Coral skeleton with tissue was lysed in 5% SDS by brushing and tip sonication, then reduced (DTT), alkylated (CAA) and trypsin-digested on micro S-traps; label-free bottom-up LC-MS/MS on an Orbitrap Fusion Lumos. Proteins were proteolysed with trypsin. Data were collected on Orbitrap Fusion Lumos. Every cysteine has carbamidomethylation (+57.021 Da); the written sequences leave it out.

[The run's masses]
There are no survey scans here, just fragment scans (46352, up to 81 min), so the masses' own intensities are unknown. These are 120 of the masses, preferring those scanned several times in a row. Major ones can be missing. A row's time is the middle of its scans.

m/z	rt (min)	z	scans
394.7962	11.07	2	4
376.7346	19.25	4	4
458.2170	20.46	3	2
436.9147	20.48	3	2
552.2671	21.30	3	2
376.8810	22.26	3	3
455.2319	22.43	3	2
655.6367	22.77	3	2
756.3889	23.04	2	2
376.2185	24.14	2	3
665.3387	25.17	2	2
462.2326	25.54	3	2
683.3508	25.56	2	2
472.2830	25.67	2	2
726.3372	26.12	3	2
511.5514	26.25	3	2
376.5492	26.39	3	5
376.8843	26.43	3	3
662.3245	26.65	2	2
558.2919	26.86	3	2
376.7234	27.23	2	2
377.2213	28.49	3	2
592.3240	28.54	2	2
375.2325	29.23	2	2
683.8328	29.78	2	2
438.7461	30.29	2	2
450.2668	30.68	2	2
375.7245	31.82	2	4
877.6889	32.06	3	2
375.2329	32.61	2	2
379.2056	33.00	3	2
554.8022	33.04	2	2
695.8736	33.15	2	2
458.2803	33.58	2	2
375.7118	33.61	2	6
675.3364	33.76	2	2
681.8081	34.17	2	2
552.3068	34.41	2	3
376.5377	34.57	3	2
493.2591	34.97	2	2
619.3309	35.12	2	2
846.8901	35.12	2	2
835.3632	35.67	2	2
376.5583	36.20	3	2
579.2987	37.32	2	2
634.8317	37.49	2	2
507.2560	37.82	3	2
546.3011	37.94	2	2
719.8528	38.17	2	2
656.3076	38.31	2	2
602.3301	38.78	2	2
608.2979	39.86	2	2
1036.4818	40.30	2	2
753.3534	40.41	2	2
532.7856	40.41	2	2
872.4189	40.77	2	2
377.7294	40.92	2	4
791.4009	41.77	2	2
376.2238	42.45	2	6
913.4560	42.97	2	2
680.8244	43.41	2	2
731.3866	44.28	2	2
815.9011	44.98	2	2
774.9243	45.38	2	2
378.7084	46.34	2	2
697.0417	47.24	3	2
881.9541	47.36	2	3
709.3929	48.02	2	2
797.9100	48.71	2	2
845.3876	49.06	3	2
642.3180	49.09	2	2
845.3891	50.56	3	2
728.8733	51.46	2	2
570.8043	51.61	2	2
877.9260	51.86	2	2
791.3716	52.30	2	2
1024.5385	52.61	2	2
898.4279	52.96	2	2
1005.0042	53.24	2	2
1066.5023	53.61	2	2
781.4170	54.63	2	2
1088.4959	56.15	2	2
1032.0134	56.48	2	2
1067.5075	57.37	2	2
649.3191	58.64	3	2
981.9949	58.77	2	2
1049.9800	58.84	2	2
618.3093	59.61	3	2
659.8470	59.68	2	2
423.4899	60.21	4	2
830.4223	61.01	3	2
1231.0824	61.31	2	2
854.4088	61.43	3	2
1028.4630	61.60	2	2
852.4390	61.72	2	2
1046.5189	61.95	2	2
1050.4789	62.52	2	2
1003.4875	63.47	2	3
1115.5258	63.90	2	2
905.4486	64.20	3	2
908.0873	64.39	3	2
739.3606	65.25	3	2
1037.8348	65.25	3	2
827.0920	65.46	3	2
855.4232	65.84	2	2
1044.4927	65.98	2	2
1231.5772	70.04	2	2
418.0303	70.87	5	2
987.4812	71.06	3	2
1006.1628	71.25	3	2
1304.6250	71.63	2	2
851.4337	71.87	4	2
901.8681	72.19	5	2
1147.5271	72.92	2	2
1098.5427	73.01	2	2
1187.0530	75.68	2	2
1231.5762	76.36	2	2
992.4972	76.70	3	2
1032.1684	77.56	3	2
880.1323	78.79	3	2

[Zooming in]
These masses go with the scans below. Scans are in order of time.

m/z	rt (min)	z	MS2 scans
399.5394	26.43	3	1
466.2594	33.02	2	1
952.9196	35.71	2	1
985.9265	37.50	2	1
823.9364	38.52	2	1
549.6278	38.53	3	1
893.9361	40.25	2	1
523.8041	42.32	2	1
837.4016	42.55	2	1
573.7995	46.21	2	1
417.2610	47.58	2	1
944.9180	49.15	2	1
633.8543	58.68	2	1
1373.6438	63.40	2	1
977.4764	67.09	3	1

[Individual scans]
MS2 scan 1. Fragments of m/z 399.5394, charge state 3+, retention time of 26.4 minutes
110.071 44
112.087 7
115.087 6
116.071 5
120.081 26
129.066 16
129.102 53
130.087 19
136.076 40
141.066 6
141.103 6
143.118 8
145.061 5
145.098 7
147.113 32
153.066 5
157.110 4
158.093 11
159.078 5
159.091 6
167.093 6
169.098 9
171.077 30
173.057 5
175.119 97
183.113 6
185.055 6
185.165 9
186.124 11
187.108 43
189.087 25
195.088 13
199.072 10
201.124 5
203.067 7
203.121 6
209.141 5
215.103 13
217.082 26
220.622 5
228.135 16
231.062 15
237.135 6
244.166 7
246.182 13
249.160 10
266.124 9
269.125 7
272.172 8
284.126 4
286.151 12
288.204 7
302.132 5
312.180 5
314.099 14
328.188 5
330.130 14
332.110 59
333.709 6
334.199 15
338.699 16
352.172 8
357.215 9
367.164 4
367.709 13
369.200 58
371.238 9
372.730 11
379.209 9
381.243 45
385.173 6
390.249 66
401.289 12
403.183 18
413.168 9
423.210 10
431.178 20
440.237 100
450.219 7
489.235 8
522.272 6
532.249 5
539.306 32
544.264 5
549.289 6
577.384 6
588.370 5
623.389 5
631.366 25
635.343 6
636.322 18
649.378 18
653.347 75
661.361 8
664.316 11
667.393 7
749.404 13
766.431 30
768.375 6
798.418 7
Annotation: y1 +R = 175.119 | y2 +H = 312.180 | y3 +G = 369.200 | y4 +A = 440.237 | y4^2+ = 220.622 | y5 +V = 539.306 | y6 +N = 653.347 | y7 +L = 766.431 | b2 +TD = 217.082 | b3 +D = 332.110 | b4 +V = 431.178 | b5 +L = 544.264 | y1-H2O = 157.110 | y1-NH3 = 158.093 | y3-NH3 = 352.172 | y4-NH3 = 423.210 | y6-NH3 = 636.322 | y7-NH3 = 749.404 | b2-H2O = 199.072 | b3-H2O = 314.099 | b4-H2O = 413.168 | a2 = 189.087 | a4 = 403.183 | AG internal = 129.066 | GH-CO internal = 167.093 | DV-CO internal = 187.108 | GH internal = 195.088 | DD-CO internal = 203.067 | DV internal = 215.103 | LN internal = 228.135 | DD internal = 231.062 | AGH internal = 266.124 | DVL internal = 328.188 | DDV internal = 330.130 | imm. H = 110.071 | imm. R-NH3 = 112.087
Rank 1: TDDVLNVAGHR (prob. 99%)

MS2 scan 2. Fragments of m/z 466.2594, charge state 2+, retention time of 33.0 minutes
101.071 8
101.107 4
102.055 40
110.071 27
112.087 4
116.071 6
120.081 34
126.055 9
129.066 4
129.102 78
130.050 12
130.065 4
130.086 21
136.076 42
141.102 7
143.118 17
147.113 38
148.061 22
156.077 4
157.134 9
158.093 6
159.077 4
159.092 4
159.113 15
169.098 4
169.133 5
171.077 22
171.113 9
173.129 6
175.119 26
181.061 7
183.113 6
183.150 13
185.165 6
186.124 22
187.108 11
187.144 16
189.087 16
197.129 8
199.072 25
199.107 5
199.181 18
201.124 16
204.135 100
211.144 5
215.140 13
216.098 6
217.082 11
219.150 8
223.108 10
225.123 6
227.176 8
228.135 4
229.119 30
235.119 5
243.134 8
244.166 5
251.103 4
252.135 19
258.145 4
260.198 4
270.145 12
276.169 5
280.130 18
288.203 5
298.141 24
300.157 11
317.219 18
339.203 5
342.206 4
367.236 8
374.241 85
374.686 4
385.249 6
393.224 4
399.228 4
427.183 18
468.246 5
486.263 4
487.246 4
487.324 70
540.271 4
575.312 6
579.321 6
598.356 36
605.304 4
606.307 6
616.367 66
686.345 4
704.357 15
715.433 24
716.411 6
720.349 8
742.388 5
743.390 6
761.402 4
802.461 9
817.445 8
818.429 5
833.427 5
Annotation: y1 +K = 147.113 | y2 +G = 204.135 | y3 +I = 317.219 | y4 +G = 374.241 | y5 +L = 487.324 | y5^2+ = 244.166 | y6 +E = 616.367 | y7 +V = 715.433 | y8 +S = 802.461 | b2 +ES = 217.082 | y1-H2O = 129.102 | y1-NH3 = 130.086 | y2-H2O = 186.124 | y2-NH3 = 187.108 | y6-H2O = 598.356 | y8-NH3^2+ = 393.224 | b2-H2O = 199.072 | b3-H2O = 298.141 | b4-H2O = 427.183 | b5-H2O = 540.271 | a1 = 102.055 | a2 = 189.087 | LG-CO internal = 143.118 | LG internal = 171.113 | VE-CO internal = 201.124 | EL-CO internal = 215.140 | EL-H2O internal = 225.123 | GIG internal = 228.135 | VE internal = 229.119 | EL internal = 243.134 | ELG internal = 300.157 | imm. K = 101.107
Rank 1: ESVELGIGK (prob. 99%)

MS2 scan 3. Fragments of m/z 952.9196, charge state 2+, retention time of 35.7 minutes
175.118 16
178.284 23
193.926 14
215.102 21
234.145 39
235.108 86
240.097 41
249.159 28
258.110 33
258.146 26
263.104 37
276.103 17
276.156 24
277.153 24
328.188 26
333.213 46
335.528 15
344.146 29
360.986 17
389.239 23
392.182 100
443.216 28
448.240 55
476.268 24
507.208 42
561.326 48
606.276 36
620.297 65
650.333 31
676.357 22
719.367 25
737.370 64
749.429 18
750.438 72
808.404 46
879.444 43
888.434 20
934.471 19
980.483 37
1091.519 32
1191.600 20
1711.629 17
Annotation: y2 +EK = 276.156 | y3 +L = 389.239 | y4 +S = 476.268 | y6 +SS = 650.333 | y7 +S = 737.370 | y8 +A = 808.404 | b2 +DF = 263.104 | y2-H2O = 258.146 | y7-H2O = 719.367 | a2 = 235.108
Rank 1: DFEQEM(+15.99)AMVASSSSLEK (prob. 55%); DFEQEMAM(+15.99)VASSSSLEK (prob. 35%)
The doubt is over which residue is modified.

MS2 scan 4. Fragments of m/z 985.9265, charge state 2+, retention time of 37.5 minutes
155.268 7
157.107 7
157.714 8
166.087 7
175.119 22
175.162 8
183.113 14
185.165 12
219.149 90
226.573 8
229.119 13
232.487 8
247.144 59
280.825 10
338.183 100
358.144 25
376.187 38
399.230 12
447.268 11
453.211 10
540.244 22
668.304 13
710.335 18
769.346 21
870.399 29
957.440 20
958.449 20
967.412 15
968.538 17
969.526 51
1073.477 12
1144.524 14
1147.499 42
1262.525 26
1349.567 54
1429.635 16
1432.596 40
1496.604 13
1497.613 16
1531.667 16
Annotation: y1 +R = 175.119 | y2 +Y = 338.183 | y3 +D = 453.211 | y4 +S = 540.244 | y5 +Q = 668.304 | y6 +T = 769.346 | y7 +T = 870.399 | y9 +YN = 1147.499 | y10 +D = 1262.525 | y11 +S = 1349.567 | y12 +M(+15.99) = 1496.604 | b2 +FV = 247.144 | b3 +E = 376.187 | y1-H2O = 157.107 | y8-NH3 = 967.412 | y12-CH4SO = 1432.596 | y13-CH4SO = 1531.667 | a2 = 219.149 | VE internal = 229.119 | y12 M+1 = 1497.613
Rank 1: FVEVM(+15.99)SDYNTTQSDYR (prob. 99%)

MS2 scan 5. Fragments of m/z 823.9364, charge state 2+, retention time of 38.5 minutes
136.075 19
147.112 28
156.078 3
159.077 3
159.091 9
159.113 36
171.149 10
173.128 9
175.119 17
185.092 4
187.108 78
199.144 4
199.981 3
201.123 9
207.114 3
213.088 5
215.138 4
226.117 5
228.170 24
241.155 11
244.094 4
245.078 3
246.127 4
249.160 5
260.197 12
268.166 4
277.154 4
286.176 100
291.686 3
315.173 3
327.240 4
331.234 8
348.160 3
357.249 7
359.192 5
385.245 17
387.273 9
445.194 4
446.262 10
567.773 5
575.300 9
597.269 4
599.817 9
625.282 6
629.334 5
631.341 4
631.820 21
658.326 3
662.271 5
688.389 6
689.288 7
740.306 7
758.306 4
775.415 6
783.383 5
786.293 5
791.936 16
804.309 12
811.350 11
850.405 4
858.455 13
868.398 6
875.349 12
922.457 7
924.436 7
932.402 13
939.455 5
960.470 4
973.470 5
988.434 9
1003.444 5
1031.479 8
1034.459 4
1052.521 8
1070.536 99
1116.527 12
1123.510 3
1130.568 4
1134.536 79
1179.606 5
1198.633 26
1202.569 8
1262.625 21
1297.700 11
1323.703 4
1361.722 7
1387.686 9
Annotation: none
Rank 1: unassigned

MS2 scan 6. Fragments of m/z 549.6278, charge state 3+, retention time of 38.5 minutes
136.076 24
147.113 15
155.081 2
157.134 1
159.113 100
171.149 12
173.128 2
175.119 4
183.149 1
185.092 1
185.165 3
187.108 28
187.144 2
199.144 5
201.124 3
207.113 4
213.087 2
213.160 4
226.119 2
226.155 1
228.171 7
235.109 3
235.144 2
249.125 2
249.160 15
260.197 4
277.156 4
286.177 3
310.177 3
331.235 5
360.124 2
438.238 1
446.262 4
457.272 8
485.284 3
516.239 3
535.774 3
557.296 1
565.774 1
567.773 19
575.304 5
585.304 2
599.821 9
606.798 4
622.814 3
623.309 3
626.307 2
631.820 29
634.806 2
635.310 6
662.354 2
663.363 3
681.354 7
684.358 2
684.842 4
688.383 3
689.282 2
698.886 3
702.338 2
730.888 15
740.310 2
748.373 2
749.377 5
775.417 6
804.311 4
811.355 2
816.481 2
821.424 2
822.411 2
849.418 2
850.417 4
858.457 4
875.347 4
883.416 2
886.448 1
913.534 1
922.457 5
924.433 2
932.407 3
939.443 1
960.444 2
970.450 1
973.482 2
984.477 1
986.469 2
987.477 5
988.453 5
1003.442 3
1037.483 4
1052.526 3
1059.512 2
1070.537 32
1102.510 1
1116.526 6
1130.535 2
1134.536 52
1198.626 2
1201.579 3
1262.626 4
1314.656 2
Annotation: none
Rank 1: no confident match

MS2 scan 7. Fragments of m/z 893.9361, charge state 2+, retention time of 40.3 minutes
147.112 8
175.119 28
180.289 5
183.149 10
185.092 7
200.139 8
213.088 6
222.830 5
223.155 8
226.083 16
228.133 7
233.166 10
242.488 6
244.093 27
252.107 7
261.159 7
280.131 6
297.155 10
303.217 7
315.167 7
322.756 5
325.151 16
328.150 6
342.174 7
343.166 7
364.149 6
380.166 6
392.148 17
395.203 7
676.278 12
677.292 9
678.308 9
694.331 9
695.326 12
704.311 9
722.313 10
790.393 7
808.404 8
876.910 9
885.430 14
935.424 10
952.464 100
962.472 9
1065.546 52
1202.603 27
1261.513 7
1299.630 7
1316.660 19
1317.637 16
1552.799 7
Annotation: y1 +R = 175.119 | y3 +GY = 395.203 | y5 +NW = 695.326 | y6 +L = 808.404 | y8 +GS = 952.464 | y9 +I = 1065.546 | y10 +H = 1202.603 | y11 +N = 1316.660 | b2 +EN = 244.093 | b3 +V = 343.166 | b6 +QNH = 722.313 | y5-NH3 = 678.308 | y8-NH3 = 935.424 | y11-NH3 = 1299.630 | b2-H2O = 226.083 | b3-H2O = 325.151 | b6-H2O = 704.311 | a3 = 315.167 | a6 = 694.331 | p-NH3^2+ = 885.430 | VQ-CO internal = 200.139 | VQ internal = 228.133 | NH internal = 252.107 | NVQ internal = 342.174 | QNH internal = 380.166
Rank 1: ENVQNHIGSLNWGYR (prob. 99%)

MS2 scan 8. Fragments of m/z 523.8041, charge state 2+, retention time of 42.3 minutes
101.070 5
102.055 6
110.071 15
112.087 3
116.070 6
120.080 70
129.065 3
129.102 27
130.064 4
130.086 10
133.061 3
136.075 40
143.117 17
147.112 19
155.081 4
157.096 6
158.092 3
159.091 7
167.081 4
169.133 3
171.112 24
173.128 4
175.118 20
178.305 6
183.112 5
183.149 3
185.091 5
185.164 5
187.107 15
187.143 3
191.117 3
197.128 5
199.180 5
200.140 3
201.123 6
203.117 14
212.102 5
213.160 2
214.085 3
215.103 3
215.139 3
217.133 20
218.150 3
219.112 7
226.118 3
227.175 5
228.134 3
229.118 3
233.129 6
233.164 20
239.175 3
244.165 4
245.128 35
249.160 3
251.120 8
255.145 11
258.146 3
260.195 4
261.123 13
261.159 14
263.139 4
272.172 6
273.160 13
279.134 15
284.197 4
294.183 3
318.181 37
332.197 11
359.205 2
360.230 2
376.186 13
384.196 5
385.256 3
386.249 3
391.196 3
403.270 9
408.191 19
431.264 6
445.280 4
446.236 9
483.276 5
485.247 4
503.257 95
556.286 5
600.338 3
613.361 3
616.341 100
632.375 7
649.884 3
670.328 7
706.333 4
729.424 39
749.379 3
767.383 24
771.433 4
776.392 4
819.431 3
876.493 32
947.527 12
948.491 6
Annotation: y1 +R = 175.118 | y2 +P = 272.172 | y3 +S = 359.205 | y4 +S = 446.236 | y5 +G = 503.257 | y6 +L = 616.341 | y7 +L = 729.424 | y8 +F = 876.493 | y9 +A = 947.527 | b2 +VA = 171.112 | b3 +F = 318.181 | b4 +L = 431.264 | y1-NH3 = 158.092 | y2-NH3 = 255.145 | y5-H2O = 485.247 | a2 = 143.117 | a4 = 403.270 | SP-CO internal = 157.096 | SP-H2O internal = 167.081 | SP internal = 185.091 | AF-CO internal = 191.117 | LL-CO internal = 199.180 | AF internal = 219.112 | LL internal = 227.175 | FL-CO internal = 233.164 | LGS internal = 258.146 | FL internal = 261.159 | LLG internal = 284.197 | AFL internal = 332.197 | AFLL internal = 445.280 | imm. R-NH3 = 112.087 | imm. F = 120.080
Rank 1: VAFLLGSSPR (prob. 99%)

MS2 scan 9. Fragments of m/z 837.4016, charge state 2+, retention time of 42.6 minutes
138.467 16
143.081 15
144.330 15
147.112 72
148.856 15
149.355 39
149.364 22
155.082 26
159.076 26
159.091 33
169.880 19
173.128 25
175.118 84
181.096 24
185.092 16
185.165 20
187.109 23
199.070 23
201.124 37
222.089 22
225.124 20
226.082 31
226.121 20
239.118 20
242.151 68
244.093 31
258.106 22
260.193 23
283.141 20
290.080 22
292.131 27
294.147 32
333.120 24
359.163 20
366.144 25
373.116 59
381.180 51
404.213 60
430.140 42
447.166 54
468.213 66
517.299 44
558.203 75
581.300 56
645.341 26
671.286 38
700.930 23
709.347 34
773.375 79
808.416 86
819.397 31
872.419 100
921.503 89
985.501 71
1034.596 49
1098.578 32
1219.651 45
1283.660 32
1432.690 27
Annotation: y1 +K = 147.112 | y2 +M(+15.99) = 294.147 | y3 +S = 381.180 | y4 +S = 468.213 | y5 +L = 581.300 | y6 +Q = 709.347 | y7 +Y = 872.419 | y8 +I = 985.501 | y9 +I = 1098.578 | y11 +GQ = 1283.660 | b2 +EN = 244.093 | y4-CH4SO = 404.213 | y5-CH4SO = 517.299 | y7-CH4SO = 808.416 | y8-CH4SO = 921.503 | b2-H2O = 226.082 | b3-H2O = 373.116 | b4-H2O = 430.140 | b5-H2O = 558.203 | b6-H2O = 671.286 | M(+15.99)GQ internal = 333.120 | NM(+15.99)GQ internal = 447.166
Rank 1: ENM(+15.99)GQIIYQLSSM(+15.99)K (prob. 99%)

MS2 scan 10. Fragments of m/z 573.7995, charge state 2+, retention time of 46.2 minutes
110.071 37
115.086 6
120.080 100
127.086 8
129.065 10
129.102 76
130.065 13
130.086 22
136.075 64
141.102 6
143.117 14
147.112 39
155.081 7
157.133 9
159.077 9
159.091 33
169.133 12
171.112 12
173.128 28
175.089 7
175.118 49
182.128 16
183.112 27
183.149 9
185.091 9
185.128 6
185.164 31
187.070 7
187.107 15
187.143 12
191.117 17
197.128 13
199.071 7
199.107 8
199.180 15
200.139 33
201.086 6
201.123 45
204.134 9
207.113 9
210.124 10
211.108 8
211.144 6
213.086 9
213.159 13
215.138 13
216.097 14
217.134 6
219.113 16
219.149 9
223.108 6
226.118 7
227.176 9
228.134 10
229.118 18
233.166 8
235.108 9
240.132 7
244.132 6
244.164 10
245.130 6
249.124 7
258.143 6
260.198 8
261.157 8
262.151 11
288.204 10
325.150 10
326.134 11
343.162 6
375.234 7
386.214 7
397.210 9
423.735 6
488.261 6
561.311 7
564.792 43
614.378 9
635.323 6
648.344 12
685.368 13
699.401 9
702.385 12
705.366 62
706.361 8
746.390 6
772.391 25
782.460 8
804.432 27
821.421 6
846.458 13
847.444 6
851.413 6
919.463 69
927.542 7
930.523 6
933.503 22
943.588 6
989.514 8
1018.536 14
Annotation: y1 +R = 175.118 | y2 +S = 262.151 | y3 +L = 375.234 | y4 +W = 561.311 | y5 +S = 648.344 | y6 +G = 705.366 | y7 +V = 804.432 | y8 +D = 919.463 | y9 +V = 1018.536 | b2 +QV = 228.134 | b3 +D = 343.162 | b2-H2O = 210.124 | b2-NH3 = 211.108 | b3-H2O = 325.150 | b3-NH3 = 326.134 | a2 = 200.139 | p-H2O^2+ = 564.792 | imm. W = 159.091
Rank 1: QVDVGSWLSR (prob. 99%)

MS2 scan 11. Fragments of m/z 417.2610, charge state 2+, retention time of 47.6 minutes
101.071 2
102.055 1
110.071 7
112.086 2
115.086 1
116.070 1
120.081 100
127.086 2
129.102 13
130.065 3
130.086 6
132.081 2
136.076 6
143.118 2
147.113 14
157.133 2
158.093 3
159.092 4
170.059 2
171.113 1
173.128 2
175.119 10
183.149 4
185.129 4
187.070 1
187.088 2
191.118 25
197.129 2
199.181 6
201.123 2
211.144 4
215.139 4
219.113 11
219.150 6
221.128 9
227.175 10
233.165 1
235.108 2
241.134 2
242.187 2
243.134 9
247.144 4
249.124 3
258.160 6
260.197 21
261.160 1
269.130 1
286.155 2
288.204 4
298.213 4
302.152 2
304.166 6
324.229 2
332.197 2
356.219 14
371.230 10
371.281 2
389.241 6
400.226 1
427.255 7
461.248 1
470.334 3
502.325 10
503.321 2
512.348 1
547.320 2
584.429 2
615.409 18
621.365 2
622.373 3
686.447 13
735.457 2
Annotation: y1 +K = 147.113 | y2 +I = 260.197 | y3 +E = 389.241 | y4 +L = 502.325 | y5 +L = 615.409 | y6 +A = 686.447 | b2 +FA = 219.113 | b3 +L = 332.197 | y1-H2O = 129.102 | y1-NH3 = 130.086 | y2-H2O = 242.187 | y3-H2O = 371.230 | a2 = 191.118 | AL-CO internal = 157.133 | AL internal = 185.129 | LL-CO internal = 199.181 | LE-CO internal = 215.139 | LL internal = 227.175 | LE internal = 243.134 | ALL internal = 298.213 | LLE internal = 356.219 | ALLE internal = 427.255 | imm. E = 102.055 | imm. F = 120.081
Rank 1: FALLEIK (prob. 99%)

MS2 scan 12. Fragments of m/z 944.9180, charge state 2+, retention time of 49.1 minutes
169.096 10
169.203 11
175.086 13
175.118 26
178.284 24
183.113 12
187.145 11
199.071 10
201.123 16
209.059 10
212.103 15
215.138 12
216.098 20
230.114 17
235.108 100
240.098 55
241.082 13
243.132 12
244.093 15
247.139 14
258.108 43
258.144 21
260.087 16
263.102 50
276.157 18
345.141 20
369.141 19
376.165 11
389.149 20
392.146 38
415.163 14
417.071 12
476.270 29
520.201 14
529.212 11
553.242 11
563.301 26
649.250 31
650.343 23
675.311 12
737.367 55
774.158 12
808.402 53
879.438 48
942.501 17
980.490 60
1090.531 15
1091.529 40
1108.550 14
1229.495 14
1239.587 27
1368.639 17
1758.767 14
Annotation: y2 +EK = 276.157 | y4 +SL = 476.270 | y5 +S = 563.301 | y6 +S = 650.343 | y7 +S = 737.367 | y8 +A = 808.402 | b2 +DF = 263.102 | b3 +E = 392.146 | b4 +Q = 520.201 | b5 +E = 649.250 | y2-H2O = 258.144 | y11-H2O = 1091.529 | a2 = 235.108 | SL-H2O internal = 183.113 | SL internal = 201.123 | LE-CO internal = 215.138 | EQ-CO internal = 230.114 | EQ-H2O internal = 240.098 | LE internal = 243.132 | EQ internal = 258.108 | QEM internal = 389.149
Rank 1: DFEQEMAMVASSSSLEK (prob. 99%)

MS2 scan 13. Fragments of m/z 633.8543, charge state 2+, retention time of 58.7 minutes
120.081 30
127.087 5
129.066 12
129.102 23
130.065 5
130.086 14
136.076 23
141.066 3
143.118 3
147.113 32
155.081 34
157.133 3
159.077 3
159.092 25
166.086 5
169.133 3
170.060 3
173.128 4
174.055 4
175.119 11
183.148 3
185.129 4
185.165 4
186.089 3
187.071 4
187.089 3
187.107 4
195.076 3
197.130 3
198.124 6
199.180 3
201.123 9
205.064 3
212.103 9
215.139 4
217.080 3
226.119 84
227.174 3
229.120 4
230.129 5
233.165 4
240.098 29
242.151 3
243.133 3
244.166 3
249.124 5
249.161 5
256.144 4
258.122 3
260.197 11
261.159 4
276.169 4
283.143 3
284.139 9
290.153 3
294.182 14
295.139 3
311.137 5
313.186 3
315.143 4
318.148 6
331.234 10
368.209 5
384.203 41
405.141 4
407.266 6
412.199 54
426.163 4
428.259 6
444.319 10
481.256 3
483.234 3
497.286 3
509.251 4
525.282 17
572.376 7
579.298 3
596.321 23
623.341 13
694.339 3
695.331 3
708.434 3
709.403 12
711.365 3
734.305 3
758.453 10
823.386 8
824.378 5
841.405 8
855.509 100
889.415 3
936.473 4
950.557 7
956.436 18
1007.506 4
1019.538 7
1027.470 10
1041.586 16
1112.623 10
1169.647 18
Annotation: y1 +K = 147.113 | y2 +L = 260.197 | y3 +A = 331.234 | y4 +I = 444.319 | y5 +Q = 572.376 | y6 +W = 758.453 | y7 +P = 855.509 | y7^2+ = 428.259 | y8 +W = 1041.586 | y9 +A = 1112.623 | y10 +G = 1169.647 | b2 +PG = 155.081 | b3 +A = 226.119 | b4 +W = 412.199 | b5 +P = 509.251 | b6 +W = 695.331 | b7 +Q = 823.386 | b8 +I = 936.473 | b9 +A = 1007.506 | y1-H2O = 129.102 | y1-NH3 = 130.086 | a2 = 127.087 | a3 = 198.124 | a4 = 384.203 | a5 = 481.256 | GA internal = 129.066 | IA-CO internal = 157.133 | IA internal = 185.129 | AW-CO internal = 230.129 | QI internal = 242.151 | WP-CO internal = 256.144 | AW internal = 258.122 | WP internal = 284.139 | QIA internal = 313.186 | WQ internal = 315.143 | PWQI internal = 525.282 | PWQIA internal = 596.321 | PWQIAL internal = 709.403 | imm. W = 159.092
Rank 1: PGAWPWQIALK (prob. 99%)

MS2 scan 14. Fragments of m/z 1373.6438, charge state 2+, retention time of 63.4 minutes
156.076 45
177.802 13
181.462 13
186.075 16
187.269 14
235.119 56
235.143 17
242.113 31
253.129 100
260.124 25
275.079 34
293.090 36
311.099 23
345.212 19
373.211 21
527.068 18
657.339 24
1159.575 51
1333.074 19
Annotation: none
Rank 1: no reliable match

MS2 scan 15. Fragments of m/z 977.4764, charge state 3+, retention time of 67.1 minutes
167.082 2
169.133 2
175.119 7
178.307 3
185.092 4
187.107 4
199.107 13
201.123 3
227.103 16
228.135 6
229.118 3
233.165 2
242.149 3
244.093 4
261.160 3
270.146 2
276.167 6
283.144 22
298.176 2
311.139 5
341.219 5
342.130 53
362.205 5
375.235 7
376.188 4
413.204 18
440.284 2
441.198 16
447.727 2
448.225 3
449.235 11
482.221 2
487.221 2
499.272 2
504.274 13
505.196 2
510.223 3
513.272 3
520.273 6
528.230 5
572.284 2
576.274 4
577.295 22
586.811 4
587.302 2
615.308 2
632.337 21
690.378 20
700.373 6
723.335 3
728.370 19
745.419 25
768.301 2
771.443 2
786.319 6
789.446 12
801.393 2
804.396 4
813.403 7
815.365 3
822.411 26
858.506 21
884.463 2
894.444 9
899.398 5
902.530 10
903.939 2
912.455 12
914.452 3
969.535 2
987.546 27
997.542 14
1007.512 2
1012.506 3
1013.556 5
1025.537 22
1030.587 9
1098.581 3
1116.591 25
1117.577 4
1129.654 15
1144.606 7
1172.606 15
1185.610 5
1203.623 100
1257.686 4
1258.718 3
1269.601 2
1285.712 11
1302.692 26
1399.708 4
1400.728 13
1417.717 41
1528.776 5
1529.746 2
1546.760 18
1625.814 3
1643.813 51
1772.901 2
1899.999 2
Annotation: none
Rank 1: not identified

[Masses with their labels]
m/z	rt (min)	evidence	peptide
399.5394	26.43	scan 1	TDDVLNVAGHR
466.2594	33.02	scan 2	ESVELGIGK
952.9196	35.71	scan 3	DFEQEM(+15.99)AMVASSSSLEK (site uncertain)
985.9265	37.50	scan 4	FVEVM(+15.99)SDYNTTQSDYR
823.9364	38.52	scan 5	unlabelled
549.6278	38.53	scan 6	unlabelled
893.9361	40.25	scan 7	ENVQNHIGSLNWGYR
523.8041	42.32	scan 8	VAFLLGSSPR
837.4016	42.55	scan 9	ENM(+15.99)GQIIYQLSSM(+15.99)K
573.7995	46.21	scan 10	QVDVGSWLSR
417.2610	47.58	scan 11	FALLEIK
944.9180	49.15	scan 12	DFEQEMAMVASSSSLEK
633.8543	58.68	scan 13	PGAWPWQIALK
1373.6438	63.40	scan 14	unlabelled
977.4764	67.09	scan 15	unlabelled